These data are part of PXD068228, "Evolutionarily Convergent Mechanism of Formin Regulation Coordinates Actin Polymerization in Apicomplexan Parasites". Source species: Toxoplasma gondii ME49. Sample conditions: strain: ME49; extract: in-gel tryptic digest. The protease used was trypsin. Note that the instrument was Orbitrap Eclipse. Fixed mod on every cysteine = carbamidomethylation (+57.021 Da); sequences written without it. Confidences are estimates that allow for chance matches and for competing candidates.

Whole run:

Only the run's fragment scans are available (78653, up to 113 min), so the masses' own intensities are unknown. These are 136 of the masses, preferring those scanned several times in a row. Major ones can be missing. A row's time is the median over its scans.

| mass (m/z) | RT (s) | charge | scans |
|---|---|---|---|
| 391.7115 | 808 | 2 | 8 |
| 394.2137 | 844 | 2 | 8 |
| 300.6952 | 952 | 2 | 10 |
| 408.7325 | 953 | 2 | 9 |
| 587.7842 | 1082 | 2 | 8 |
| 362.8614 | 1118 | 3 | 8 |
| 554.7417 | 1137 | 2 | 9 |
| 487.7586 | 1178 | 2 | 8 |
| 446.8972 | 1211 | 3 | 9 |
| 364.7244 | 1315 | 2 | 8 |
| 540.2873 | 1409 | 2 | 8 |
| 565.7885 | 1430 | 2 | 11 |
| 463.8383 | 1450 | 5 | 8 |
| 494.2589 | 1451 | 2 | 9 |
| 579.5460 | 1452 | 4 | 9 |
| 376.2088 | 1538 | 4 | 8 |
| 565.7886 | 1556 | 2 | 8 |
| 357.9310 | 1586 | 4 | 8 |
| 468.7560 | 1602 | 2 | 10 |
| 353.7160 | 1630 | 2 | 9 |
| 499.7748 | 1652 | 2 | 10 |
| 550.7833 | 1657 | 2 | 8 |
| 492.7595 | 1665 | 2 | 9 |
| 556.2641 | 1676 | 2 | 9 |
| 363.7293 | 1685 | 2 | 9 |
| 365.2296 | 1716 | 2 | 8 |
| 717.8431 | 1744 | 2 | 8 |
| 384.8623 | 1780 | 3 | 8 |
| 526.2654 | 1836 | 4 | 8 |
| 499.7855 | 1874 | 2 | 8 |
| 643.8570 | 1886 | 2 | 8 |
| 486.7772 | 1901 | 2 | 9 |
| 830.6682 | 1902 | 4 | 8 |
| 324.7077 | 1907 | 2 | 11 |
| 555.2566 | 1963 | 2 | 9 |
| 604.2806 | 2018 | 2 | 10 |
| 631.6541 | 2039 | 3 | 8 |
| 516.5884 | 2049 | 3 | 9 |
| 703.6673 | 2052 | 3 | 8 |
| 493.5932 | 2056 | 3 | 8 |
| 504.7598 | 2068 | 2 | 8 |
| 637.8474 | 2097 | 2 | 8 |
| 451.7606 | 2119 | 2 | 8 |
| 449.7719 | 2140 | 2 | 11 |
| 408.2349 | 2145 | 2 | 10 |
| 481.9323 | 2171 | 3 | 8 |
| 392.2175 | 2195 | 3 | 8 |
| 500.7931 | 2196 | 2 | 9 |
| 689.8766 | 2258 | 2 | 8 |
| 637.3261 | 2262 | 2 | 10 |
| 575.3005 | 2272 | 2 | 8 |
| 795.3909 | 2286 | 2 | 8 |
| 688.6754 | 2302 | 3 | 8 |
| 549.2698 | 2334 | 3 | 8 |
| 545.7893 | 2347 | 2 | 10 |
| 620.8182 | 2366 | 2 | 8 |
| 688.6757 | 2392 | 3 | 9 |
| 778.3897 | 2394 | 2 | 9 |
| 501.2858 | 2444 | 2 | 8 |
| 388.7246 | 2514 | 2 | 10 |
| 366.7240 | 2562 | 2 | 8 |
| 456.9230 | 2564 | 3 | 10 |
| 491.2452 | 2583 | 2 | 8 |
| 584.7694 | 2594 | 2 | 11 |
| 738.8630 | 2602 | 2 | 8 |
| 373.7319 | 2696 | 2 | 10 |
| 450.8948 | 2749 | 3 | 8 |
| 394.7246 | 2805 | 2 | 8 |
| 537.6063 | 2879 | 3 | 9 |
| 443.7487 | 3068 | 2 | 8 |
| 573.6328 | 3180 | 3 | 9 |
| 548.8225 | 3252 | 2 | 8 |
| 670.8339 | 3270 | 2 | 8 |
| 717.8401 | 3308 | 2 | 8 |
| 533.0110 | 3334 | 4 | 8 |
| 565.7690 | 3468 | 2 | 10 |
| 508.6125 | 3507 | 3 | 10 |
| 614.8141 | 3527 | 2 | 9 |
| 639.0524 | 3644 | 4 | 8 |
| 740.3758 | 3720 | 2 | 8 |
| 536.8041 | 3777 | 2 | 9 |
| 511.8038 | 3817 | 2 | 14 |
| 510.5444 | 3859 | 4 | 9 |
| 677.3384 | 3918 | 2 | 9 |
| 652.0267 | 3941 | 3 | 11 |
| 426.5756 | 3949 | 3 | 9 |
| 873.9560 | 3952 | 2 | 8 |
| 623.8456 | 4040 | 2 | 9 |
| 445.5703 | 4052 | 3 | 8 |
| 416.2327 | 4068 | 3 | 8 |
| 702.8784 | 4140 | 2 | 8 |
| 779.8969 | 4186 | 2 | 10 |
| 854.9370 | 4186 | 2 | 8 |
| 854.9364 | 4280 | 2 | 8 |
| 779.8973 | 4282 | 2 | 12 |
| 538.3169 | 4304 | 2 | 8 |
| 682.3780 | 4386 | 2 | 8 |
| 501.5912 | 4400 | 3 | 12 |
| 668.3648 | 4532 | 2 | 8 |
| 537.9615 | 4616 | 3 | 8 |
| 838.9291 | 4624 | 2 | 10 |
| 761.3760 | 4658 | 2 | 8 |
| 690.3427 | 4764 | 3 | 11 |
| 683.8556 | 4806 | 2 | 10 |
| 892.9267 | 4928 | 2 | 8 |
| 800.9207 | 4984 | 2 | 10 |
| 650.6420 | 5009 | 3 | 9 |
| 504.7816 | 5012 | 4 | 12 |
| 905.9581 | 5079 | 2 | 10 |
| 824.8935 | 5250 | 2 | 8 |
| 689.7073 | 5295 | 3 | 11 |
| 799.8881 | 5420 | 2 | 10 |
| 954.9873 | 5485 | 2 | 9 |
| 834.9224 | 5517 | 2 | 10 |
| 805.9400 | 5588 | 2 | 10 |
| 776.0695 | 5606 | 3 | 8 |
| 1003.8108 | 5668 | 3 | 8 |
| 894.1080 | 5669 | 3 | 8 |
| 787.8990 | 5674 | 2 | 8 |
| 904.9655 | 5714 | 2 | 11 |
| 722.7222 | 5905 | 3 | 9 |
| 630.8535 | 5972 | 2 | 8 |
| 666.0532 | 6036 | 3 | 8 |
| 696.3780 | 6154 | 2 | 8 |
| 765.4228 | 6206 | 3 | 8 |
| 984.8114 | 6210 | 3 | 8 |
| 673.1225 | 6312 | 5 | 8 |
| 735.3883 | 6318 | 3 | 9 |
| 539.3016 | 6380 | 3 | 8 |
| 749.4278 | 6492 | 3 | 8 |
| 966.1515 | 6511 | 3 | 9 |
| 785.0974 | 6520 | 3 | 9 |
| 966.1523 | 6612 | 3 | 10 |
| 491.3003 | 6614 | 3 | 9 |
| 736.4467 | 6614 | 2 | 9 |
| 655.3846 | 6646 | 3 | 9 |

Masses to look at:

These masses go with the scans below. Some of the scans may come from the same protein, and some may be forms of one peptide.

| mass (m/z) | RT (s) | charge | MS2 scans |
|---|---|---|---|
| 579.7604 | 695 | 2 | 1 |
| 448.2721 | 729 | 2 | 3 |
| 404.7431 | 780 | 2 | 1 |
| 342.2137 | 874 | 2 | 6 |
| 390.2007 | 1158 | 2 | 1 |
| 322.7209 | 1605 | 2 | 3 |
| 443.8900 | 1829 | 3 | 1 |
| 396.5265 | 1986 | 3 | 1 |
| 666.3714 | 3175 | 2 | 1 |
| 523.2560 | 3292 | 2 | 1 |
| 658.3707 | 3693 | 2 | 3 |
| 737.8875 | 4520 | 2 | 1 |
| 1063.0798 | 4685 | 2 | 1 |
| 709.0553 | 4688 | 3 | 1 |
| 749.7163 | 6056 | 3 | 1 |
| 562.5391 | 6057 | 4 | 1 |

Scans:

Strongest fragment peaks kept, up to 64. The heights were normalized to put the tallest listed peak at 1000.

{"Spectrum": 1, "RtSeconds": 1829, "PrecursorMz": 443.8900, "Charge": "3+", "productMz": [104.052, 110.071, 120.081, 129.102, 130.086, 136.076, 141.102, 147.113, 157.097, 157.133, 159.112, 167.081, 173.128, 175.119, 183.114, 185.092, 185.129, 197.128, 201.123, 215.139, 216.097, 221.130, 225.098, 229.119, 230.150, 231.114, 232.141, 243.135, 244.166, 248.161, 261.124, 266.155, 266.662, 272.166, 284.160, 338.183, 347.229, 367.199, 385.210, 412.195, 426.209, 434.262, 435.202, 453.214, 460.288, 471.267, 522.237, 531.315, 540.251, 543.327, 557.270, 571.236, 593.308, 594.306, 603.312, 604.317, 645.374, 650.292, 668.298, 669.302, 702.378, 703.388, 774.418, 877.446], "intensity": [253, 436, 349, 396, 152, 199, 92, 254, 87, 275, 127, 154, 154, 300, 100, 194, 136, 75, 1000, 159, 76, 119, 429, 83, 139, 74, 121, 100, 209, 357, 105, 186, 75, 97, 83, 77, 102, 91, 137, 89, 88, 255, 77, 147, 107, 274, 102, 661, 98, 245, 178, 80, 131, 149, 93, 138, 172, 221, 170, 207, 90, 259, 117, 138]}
Leading candidate: DLSHSQMPSVTK (fairly confident, 90%)
Protein: T-complex protein 1 subunit epsilon (TGME49_202370, S8F368)
Ion assignments: immonium M = 104.052, immonium H = 110.071, y1-18 = 129.102, y1-17 = 130.086, y1 = 147.113, internal-PS-28 = 157.097, internal-PS-18 = 167.081, internal-PS = 185.092, a2 = 201.123, internal-SQ = 216.097, internal-SH = 225.098, b2 = 229.119, y2-18 = 230.150, y2 = 248.161, internal-PSV = 284.160, internal-LSH = 338.183, y3 = 347.229, internal-PSVT = 385.210, y4 = 434.262, b4-18 = 435.202, b4 = 453.214, b5-18 = 522.237, y5 = 531.315, b6-18 = 650.292, b6 = 668.298, y8 = 877.446

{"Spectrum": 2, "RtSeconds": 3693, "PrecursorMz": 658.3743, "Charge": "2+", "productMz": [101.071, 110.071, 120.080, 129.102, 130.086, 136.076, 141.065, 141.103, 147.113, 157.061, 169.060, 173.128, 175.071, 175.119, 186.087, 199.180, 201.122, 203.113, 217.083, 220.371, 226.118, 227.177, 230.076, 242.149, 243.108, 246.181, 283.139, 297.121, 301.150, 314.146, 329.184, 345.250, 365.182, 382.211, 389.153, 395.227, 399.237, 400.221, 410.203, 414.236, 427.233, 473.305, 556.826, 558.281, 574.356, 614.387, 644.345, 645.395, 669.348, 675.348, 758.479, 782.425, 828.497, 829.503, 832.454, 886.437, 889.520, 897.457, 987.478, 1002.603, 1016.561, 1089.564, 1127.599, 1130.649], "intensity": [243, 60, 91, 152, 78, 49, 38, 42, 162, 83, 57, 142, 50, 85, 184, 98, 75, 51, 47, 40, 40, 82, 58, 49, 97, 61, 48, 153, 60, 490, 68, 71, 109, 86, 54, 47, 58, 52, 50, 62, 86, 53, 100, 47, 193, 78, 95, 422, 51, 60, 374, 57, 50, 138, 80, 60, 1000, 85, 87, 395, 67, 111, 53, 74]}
Leading candidate: ANQIMLATQVVK (confident, 99%)
Protein: T-complex protein 1 subunit epsilon (TGME49_202370, S8F368)
Ion assignments: immonium Q = 101.071, y1-18 = 129.102, y1-17 = 130.086, y1 = 147.113, b2-17 = 169.060, b2 = 186.087, internal-QI = 242.149, internal-NQ = 243.108, y2 = 246.181, internal-ATQ-18 = 283.139, b3-17 = 297.121, internal-ATQ = 301.150, b3 = 314.146, internal-TQV = 329.184, y3 = 345.250, a4 = 399.237, internal-ATQV = 400.221, b4-17 = 410.203, internal-LATQ = 414.236, b4 = 427.233, y4 = 473.305, y10-18^2 = 556.826, y5 = 574.356, y6 = 645.395, y7 = 758.479, y8 = 889.520, y9 = 1002.603, y10 = 1130.649

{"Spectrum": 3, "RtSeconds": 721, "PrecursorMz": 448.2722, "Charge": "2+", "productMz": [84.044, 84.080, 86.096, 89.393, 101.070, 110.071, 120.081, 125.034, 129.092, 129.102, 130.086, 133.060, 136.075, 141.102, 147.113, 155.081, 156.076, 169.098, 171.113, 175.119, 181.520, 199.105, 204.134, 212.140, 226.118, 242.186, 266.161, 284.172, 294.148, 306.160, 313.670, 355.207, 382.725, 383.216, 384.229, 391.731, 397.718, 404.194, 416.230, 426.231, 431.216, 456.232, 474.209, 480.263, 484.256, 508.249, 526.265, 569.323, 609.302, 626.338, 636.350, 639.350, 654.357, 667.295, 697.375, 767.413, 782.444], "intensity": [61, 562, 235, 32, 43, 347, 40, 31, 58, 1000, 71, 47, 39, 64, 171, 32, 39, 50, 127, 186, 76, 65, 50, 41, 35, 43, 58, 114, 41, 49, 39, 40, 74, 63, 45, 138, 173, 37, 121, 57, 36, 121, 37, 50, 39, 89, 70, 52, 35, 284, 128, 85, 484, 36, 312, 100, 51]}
Leading candidate: LKGIEAHK (fairly confident, 95%)
Protein: T-complex protein 1 subunit epsilon (TGME49_202370, S8F368)
Ion assignments: immonium E-18 = 84.044, immonium K-17 = 84.080, immonium L/I = 86.096, immonium H = 110.071, y1-18 = 129.102, y1-17 = 130.086, y1 = 147.113, b2 = 242.186, y2-18 = 266.161, y2 = 284.172, y3 = 355.207, y7-18^2 = 382.725, y7-17^2 = 383.216, y7^2 = 391.731, y4 = 484.256, y6-18 = 636.350, y6 = 654.357, y7 = 782.444

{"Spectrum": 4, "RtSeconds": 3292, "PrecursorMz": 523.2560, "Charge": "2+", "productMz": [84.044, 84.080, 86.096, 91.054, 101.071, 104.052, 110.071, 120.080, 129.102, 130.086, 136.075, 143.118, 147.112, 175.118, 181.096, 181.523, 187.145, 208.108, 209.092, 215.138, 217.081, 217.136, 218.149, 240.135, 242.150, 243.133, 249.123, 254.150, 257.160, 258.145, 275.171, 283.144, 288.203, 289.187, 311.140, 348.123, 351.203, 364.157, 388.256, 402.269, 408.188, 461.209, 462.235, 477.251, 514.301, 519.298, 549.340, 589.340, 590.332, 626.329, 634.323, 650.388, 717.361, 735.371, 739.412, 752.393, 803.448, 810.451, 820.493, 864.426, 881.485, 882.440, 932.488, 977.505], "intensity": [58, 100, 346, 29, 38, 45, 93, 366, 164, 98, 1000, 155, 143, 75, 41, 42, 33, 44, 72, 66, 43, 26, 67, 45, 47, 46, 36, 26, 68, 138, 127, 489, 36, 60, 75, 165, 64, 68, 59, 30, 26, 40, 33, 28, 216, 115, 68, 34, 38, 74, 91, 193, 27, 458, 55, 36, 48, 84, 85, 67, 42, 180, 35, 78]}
Leading candidate: YFTDMIQK (confident, 99%)
Protein: T-complex protein 1 subunit epsilon (TGME49_202370, S8F368)
Ion assignments: immonium Q-17 = 84.044, immonium K-17 = 84.080, immonium L/I = 86.096, immonium Q = 101.071, immonium M = 104.052, immonium F = 120.080, y1-18 = 129.102, y1-17 = 130.086, immonium Y = 136.075, y1 = 147.112, internal-TD = 217.081, internal-IQ = 242.150, internal-FT = 249.123, y2-18 = 257.160, y2-17 = 258.145, y2 = 275.171, a2 = 283.144, b2 = 311.140, internal-TDM = 348.123, y3 = 388.256, internal-TDMI = 461.209, y4 = 519.298, y5 = 634.323, y6-18 = 717.361, y6 = 735.371, y7-18 = 864.426, y7 = 882.440

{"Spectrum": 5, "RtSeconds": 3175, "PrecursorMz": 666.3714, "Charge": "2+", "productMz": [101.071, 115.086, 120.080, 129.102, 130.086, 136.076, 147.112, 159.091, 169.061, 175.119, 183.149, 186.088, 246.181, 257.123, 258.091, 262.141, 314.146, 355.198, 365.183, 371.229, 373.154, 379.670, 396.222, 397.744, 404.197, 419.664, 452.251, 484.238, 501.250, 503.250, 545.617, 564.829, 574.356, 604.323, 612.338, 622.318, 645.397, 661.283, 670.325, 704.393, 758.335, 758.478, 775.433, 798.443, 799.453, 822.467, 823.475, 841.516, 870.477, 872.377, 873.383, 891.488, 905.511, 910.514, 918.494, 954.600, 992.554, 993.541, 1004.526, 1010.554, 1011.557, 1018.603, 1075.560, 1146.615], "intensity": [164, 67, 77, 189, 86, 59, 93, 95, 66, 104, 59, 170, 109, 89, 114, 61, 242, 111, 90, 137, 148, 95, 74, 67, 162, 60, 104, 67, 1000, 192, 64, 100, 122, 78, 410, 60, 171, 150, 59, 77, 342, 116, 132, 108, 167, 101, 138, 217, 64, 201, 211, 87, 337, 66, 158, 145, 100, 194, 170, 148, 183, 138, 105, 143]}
Against scan 2, this peptide measures about 15.99 Da heavier. Recurring here: scan 2's b2, b3, y1, y2, y5, y6 and y7. Moved by the same mass: that scan's y8 to 905.511, y9 to 1018.603.
Leading candidate: ANQIM(ox)LATQVVK (confident, 99%)
Protein: T-complex protein 1 subunit epsilon (TGME49_202370, S8F368)
Ion assignments: immonium Q = 101.071, y1-18 = 129.102, y1-17 = 130.086, y1 = 147.112, b2-17 = 169.061, b2 = 186.088, y2 = 246.181, b3 = 314.146, y7-17^2 = 371.229, y10-18^2 = 564.829, y5 = 574.356, y6 = 645.397, b6-17 = 670.325, y7 = 758.478, y8-64 = 841.516, y8 = 905.511, y9-64 = 954.600, y9 = 1018.603

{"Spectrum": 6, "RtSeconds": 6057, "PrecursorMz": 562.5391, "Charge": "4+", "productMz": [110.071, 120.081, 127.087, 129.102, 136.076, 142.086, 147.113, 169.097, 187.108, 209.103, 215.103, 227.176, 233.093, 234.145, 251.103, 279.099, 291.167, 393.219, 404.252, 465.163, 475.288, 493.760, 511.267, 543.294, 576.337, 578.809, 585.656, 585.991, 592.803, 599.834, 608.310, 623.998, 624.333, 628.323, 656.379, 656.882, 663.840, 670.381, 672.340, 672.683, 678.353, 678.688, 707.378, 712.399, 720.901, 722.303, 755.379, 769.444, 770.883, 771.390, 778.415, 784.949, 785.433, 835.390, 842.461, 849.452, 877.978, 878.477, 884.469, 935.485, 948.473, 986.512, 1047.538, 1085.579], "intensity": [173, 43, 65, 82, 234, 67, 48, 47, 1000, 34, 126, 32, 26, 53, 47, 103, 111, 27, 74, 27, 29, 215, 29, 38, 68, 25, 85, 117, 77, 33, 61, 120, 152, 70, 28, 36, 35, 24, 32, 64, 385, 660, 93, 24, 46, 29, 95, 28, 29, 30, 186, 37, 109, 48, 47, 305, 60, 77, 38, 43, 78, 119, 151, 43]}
Leading candidate: DVYDADKELLVHAAMTALGSK (confident, 99%)
Protein: T-complex protein 1 subunit epsilon (TGME49_202370, S8F368)
Ion assignments: immonium H = 110.071, y1-18 = 129.102, immonium Y = 136.076, y1 = 147.113, a2 = 187.108, internal-HA = 209.103, b2 = 215.103, internal-LL = 227.176, y2 = 234.145, internal-YD-28 = 251.103, internal-YD = 279.099, y3 = 291.167, y4 = 404.252, internal-YDAD = 465.163, y5 = 475.288, y10^2 = 493.760, y11^2 = 543.294, y6 = 576.337, y17^3 = 585.656, y17^3 M+1 = 585.991, y12^2 = 599.834, y18^3 = 623.998, y18^3 M+1 = 624.333, y13^2 = 656.379, y13^2 M+1 = 656.882, y19^3 = 678.353, y19^3 M+1 = 678.688, y7 = 707.378, y14^2 = 720.901, b14^2 = 770.883, b14^2 M+1 = 771.390, y8 = 778.415, y15^2 = 784.949, y16^2 = 842.461, y9 = 849.452, y17^2 = 877.978, y17^2 M+1 = 878.477, y18^2 = 935.485, y10 = 986.512, y11 = 1085.579

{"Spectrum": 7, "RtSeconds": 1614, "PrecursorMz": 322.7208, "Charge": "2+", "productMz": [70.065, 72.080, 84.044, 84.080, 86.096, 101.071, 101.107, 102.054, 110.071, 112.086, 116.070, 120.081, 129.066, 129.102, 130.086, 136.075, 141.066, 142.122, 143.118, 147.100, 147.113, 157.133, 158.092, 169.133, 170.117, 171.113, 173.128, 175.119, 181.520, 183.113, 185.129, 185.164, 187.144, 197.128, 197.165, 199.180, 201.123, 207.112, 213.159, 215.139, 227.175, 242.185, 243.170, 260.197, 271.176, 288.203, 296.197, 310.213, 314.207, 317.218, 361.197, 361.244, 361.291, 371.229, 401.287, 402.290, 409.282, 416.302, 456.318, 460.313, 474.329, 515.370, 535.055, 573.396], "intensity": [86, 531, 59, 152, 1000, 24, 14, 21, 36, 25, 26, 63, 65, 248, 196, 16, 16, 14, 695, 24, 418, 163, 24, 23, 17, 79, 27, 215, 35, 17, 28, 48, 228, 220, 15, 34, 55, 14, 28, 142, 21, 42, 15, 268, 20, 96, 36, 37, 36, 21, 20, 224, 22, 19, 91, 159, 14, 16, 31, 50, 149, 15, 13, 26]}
Leading candidate: no confident match

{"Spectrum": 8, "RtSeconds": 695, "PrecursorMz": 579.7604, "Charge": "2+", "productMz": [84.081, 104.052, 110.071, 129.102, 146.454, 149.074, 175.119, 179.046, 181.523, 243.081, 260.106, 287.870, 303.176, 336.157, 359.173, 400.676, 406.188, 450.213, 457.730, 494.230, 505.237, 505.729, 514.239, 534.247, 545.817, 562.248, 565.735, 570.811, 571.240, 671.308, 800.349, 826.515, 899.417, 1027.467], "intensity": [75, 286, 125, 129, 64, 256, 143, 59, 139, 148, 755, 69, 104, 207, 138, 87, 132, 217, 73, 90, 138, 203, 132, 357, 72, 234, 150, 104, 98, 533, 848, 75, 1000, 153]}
Leading candidate: MQVEHQCAR (confident, 99%)
Protein: T-complex protein 1 subunit epsilon (TGME49_202370, S8F368)
Ion assignments: immonium M = 104.052, immonium H = 110.071, y1 = 175.119, b2-17 = 243.081, b2 = 260.106, y5^2 = 336.157, b3 = 359.173, y6^2 = 400.676, y3 = 406.188, y7^2 = 450.213, y8-18^2 = 505.237, y8-17^2 = 505.729, y8^2 = 514.239, y4 = 534.247, y5 = 671.308, y6 = 800.349, y7 = 899.417, y8 = 1027.467

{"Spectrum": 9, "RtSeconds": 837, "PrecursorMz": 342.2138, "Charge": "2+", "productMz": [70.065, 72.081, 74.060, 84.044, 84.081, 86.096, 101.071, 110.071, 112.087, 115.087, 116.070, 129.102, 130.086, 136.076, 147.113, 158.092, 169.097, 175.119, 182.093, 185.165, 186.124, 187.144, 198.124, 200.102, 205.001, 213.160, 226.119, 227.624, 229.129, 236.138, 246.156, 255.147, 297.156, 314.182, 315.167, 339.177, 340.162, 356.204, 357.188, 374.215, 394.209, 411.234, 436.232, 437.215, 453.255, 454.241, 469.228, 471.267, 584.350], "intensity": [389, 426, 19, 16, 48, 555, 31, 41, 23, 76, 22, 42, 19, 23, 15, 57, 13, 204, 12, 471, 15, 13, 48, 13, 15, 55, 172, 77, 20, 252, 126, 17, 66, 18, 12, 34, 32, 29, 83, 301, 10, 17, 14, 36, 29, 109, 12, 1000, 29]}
Leading candidate: VLPAGAR (leaning, 70%)
Ion assignments: immonium P = 70.065, immonium V = 72.081, immonium L/I = 86.096, immonium R-17 = 112.087, y1-17 = 158.092, internal-PA = 169.097, y1 = 175.119, a2 = 185.165, internal-AGA = 200.102, b2 = 213.160, internal-PAG = 226.119, y5-17^2 = 227.624, y2-17 = 229.129, y5^2 = 236.138, y2 = 246.156, internal-PAGA = 297.156, y4-18 = 356.204, y4-17 = 357.188, y4 = 374.215, y5-17 = 454.241, y5 = 471.267, y6 = 584.350

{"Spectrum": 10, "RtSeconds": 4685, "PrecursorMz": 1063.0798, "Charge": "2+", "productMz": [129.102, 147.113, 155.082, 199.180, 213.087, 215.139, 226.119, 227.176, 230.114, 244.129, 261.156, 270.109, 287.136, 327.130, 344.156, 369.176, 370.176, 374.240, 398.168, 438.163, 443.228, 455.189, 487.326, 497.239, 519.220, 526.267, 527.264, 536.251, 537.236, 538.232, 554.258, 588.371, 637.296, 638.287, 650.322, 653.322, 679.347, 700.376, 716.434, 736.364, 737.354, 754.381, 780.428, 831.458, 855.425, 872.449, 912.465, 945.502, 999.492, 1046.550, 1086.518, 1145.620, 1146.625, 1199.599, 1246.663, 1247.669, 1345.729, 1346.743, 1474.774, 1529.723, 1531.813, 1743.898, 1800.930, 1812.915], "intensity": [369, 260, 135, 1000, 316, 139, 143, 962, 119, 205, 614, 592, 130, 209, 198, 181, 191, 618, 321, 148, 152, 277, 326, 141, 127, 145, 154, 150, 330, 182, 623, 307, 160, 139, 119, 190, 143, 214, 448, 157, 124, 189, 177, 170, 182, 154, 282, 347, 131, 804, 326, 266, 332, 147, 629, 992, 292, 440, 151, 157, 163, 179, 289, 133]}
Leading candidate: IIVGPDGQVTVTNDGATILNK (confident, 99%)
Protein: T-complex protein 1 subunit epsilon (TGME49_202370, S8F368)
Ion assignments: y1-18 = 129.102, y1 = 147.113, internal-GP = 155.082, a2 = 199.180, internal-PD = 213.087, internal-TI = 215.139, b2 = 227.176, internal-GAT = 230.114, y2-17 = 244.129, y2 = 261.156, internal-GPD = 270.109, internal-GPDG = 327.130, internal-VGPD = 369.176, y3 = 374.240, internal-PDGQ = 398.168, y4 = 487.326, internal-PDGQV = 497.239, y5 = 588.371, y7 = 716.434, b8 = 780.428, y8 = 831.458, y9 = 945.502, y10 = 1046.550, y11 = 1145.620, y11 M+1 = 1146.625, y12 = 1246.663, y13 = 1345.729, y13 M+1 = 1346.743

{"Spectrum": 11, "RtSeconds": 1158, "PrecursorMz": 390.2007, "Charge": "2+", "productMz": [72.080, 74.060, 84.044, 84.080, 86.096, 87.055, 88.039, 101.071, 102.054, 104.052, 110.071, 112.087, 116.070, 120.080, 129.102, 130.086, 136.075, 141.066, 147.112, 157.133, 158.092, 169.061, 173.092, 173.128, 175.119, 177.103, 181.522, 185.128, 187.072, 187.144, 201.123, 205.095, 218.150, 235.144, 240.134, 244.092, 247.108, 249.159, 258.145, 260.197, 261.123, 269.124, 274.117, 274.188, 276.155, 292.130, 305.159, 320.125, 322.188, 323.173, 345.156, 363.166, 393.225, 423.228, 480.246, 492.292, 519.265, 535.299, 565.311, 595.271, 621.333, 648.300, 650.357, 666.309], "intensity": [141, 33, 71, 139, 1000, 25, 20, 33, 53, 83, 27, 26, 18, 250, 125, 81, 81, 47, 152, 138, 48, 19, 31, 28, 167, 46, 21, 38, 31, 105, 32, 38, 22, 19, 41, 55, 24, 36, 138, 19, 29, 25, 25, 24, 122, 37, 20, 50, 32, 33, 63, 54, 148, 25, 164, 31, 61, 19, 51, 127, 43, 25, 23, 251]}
Leading candidate: IADGFEK (confident, 99%)
Protein: T-complex protein 1 subunit epsilon (TGME49_202370, S8F368)
Ion assignments: immonium E-18 = 84.044, immonium K-17 = 84.080, immonium L/I = 86.096, immonium D = 88.039, immonium E = 102.054, immonium F = 120.080, y1-18 = 129.102, y1-17 = 130.086, y1 = 147.112, a2 = 157.133, internal-GF-28 = 177.103, b2 = 185.128, internal-AD = 187.072, internal-GF = 205.095, internal-ADG = 244.092, y2-18 = 258.145, y2 = 276.155, internal-DGF = 320.125, y3 = 423.228, y4 = 480.246, y5 = 595.271, y6-18 = 648.300, y6 = 666.309

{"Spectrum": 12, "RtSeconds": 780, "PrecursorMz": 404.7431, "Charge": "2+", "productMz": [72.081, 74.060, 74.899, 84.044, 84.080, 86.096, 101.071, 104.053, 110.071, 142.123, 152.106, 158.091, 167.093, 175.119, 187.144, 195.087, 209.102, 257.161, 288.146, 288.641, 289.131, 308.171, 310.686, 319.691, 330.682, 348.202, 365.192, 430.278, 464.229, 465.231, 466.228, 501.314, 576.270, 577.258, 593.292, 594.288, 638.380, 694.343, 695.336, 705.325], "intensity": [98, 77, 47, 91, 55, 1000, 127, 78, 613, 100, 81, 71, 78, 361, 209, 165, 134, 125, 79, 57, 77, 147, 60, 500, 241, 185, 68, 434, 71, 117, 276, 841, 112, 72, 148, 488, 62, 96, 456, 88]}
Leading candidate: LGHAGVVR (fairly confident, 90%)
Protein: T-complex protein 1 subunit epsilon (TGME49_202370, S8F368)
Ion assignments: immonium V = 72.081, immonium L/I = 86.096, immonium H = 110.071, y1-17 = 158.091, internal-GH-28 = 167.093, y1 = 175.119, internal-GH = 195.087, internal-HA = 209.102, y2-17 = 257.161, b3 = 308.171, y6^2 = 319.691, y7^2 = 348.202, internal-HAGV = 365.192, y4 = 430.278, y5 = 501.314, y6 = 638.380

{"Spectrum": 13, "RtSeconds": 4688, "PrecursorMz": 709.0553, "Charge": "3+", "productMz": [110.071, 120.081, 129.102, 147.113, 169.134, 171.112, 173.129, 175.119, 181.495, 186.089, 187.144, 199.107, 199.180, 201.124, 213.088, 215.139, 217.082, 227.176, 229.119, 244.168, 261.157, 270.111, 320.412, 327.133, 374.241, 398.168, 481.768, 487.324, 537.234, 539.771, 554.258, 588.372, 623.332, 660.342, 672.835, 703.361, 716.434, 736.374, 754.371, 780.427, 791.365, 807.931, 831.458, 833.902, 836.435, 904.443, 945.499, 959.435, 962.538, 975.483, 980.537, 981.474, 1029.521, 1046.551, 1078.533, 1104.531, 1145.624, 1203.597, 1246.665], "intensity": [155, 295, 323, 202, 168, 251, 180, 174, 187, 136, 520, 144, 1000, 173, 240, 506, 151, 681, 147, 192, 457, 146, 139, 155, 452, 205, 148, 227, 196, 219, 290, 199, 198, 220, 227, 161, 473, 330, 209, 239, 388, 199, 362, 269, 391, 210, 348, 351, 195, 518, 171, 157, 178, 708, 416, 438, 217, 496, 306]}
Same neutral mass as scan 10, at another charge and at about the same time. Recurring here: scan 10's y4, y5, y7, y8, y9, y10, y11 and y12.
Leading candidate: IIVGPDGQVTVTNDGATILNK (confident, 99%)
Protein: T-complex protein 1 subunit epsilon (TGME49_202370, S8F368)
Ion assignments: y1-18 = 129.102, y1 = 147.113, a2 = 199.180, b2 = 227.176, y4^2 = 244.168, y2 = 261.157, internal-GPD = 270.111, internal-GPDG = 327.133, y3 = 374.241, internal-PDGQ = 398.168, y4 = 487.324, y5 = 588.372, y7 = 716.434, b8 = 780.427, y8 = 831.458, y9 = 945.499, b10-18 = 962.538, b10 = 980.537, y10-17 = 1029.521, y10 = 1046.551, y11 = 1145.624, y12 = 1246.665

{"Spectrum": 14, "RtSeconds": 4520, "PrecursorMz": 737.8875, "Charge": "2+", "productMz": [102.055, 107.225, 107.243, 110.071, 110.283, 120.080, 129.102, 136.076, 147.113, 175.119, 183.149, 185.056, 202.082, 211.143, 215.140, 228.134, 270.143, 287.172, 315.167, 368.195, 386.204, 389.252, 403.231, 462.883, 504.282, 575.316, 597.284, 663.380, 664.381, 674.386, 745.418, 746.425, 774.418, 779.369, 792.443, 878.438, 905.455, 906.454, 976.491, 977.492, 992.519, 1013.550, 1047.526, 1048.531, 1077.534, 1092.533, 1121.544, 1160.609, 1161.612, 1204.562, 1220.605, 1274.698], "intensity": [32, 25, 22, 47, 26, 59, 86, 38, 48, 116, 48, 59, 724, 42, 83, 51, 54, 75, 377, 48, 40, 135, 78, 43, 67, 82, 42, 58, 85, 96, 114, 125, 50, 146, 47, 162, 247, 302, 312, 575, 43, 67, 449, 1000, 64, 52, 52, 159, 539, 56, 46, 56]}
Leading candidate: SNILAACAVADTLR (confident, 99%)
Protein: T-complex protein 1 subunit epsilon (TGME49_202370, S8F368)
Ion assignments: y1 = 175.119, b2-17 = 185.056, b2 = 202.082, internal-TL = 215.140, internal-NI = 228.134, a3 = 287.172, b3 = 315.167, y3 = 389.252, y4 = 504.282, y5 = 575.316, y6 = 674.386, y7 = 745.418, y8 = 905.455, y9 = 976.491, y10 = 1047.526, y11 = 1160.609

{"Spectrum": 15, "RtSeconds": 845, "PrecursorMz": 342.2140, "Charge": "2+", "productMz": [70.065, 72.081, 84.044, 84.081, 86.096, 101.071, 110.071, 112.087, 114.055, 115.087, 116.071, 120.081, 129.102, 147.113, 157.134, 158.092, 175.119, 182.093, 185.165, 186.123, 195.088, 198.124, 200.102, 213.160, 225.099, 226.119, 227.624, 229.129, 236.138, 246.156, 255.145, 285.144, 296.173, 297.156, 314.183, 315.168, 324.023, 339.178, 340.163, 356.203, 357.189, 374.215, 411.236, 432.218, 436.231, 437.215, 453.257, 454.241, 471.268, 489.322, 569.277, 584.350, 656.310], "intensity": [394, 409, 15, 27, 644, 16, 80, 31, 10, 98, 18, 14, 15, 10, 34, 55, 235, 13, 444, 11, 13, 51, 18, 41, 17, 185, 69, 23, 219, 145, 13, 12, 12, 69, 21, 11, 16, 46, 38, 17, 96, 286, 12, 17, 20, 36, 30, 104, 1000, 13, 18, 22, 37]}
Leading candidate: VLPAGAR (leaning, 65%)
Ion assignments: immonium P = 70.065, immonium V = 72.081, immonium L/I = 86.096, immonium R-17 = 112.087, y1-17 = 158.092, y1 = 175.119, a2 = 185.165, internal-AGA = 200.102, b2 = 213.160, internal-PAG = 226.119, y5-17^2 = 227.624, y2-17 = 229.129, y5^2 = 236.138, y2 = 246.156, internal-PAGA = 297.156, y4-18 = 356.203, y4-17 = 357.189, y4 = 374.215, y5-17 = 454.241, y5 = 471.268, y6 = 584.350

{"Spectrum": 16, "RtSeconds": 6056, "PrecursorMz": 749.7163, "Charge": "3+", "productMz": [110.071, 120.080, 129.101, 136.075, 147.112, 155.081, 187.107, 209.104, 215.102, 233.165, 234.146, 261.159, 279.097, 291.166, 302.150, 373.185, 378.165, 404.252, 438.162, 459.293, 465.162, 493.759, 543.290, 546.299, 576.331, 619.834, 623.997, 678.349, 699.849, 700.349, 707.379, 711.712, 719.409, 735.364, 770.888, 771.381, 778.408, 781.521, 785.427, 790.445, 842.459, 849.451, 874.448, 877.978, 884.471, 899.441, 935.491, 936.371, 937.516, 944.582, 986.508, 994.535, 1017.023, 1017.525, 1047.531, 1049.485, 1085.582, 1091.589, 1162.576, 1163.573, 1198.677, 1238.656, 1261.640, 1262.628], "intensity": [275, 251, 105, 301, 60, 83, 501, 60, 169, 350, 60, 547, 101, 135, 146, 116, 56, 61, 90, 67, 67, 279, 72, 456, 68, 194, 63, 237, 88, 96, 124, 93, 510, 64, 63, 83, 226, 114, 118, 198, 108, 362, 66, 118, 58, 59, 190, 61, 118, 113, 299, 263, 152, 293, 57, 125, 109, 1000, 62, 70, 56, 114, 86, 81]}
Same neutral mass as scan 6, at another charge and at about the same time. The peaks in common include that scan's y10^2, y11, y11^2, y16^2, y17^2, y18^2, y18^3 and y19^3.
Leading candidate: DVYDADKELLVHAAMTALGSK (confident, 99%)
Protein: T-complex protein 1 subunit epsilon (TGME49_202370, S8F368)
Ion assignments: immonium H = 110.071, y1-18 = 129.101, immonium Y = 136.075, y1 = 147.112, a2 = 187.107, b2 = 215.102, y2 = 234.146, y3 = 291.166, b3 = 378.165, y4 = 404.252, internal-YDAD = 465.162, y10^2 = 493.759, y11^2 = 543.290, y6 = 576.331, y18^3 = 623.997, y19^3 = 678.349, b12^2 = 699.849, b12^2 M+1 = 700.349, y7 = 707.379, b13^2 = 735.364, b14^2 = 770.888, y8 = 778.408, y16^2 = 842.459, y9 = 849.451, y17^2 = 877.978, y18^2 = 935.491, y10 = 986.508, y19^2 = 1017.023, y19^2 M+1 = 1017.525, b9 = 1049.485, y11 = 1085.582, b10 = 1162.576, b10 M+1 = 1163.573, y12 = 1198.677, b11 = 1261.640
Probable second peptide in the scan: IFFPGFAPYLQAK (2+, m/z 749.91): b2 = 261.159, y4 = 459.293, y6 = 719.409, y7 = 790.445, y8 = 937.516, y9 = 994.535, y10 = 1091.589, y11 = 1238.656

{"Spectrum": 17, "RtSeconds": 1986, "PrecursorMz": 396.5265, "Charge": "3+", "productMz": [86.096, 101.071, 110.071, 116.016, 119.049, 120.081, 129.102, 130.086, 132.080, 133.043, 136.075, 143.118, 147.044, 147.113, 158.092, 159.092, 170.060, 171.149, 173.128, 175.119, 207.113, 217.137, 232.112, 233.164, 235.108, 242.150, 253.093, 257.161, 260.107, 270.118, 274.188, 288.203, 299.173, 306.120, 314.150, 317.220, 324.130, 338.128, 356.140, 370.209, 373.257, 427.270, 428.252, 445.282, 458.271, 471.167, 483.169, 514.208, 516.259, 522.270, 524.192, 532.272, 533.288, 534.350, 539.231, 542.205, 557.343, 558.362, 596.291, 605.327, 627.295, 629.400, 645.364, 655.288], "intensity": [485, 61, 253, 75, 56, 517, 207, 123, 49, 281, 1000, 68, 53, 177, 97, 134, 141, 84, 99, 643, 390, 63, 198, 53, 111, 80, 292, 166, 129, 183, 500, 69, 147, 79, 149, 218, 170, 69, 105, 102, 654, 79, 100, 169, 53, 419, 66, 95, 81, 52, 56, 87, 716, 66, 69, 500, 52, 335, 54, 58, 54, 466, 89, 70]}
Leading candidate: SMHDALCVVR (confident, 99%)
Protein: T-complex protein 1 subunit epsilon (TGME49_202370, S8F368)
Ion assignments: immonium L/I = 86.096, immonium H = 110.071, immonium C(cam) = 133.043, y1-17 = 158.092, y1 = 175.119, y2-17 = 257.161, y2 = 274.188, internal-HDA = 324.130, b3-18 = 338.128, b3 = 356.140, y3 = 373.257, b4 = 471.167, a5 = 514.208, y4-17 = 516.259, b5-18 = 524.192, y4 = 533.288, b5 = 542.205, a6 = 627.295, b6 = 655.288

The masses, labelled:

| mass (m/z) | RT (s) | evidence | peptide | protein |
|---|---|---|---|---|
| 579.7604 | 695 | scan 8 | MQVEHQCAR | T-complex protein 1 subunit epsilon (S8F368) |
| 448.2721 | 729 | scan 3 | LKGIEAHK | T-complex protein 1 subunit epsilon (S8F368) |
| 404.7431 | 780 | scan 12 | LGHAGVVR | T-complex protein 1 subunit epsilon (S8F368) |
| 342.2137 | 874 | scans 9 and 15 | VLPAGAR (uncertain) | - |
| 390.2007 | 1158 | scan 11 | IADGFEK | T-complex protein 1 subunit epsilon (S8F368) |
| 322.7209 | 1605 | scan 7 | unassigned | - |
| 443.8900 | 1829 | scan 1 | DLSHSQMPSVTK | T-complex protein 1 subunit epsilon (S8F368) |
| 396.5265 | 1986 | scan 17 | SMHDALCVVR | T-complex protein 1 subunit epsilon (S8F368) |
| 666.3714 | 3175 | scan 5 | ANQIM(ox)LATQVVK | T-complex protein 1 subunit epsilon (S8F368) |
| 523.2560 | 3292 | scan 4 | YFTDMIQK | T-complex protein 1 subunit epsilon (S8F368) |
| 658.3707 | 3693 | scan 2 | ANQIMLATQVVK | T-complex protein 1 subunit epsilon (S8F368) |
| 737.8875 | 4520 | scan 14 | SNILAACAVADTLR | T-complex protein 1 subunit epsilon (S8F368) |
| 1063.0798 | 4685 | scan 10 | IIVGPDGQVTVTNDGATILNK | T-complex protein 1 subunit epsilon (S8F368) |
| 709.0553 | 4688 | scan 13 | IIVGPDGQVTVTNDGATILNK | T-complex protein 1 subunit epsilon (S8F368) |
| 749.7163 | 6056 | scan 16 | DVYDADKELLVHAAMTALGSK | T-complex protein 1 subunit epsilon (S8F368) |
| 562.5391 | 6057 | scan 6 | DVYDADKELLVHAAMTALGSK | T-complex protein 1 subunit epsilon (S8F368) |

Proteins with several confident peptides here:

- Scans 1, 2, 3, 4, 5, 6, 8, 10, 11, 12, 13, 14, 16 and 17: 11 peptides of T-complex protein 1 subunit epsilon (TGME49_202370, S8F368). These scans cover residues 24-45, 56-85, 129-135, 152-172, 229-240, 280-287, 349-356, 397-406 and 510-521 of its 536 residues.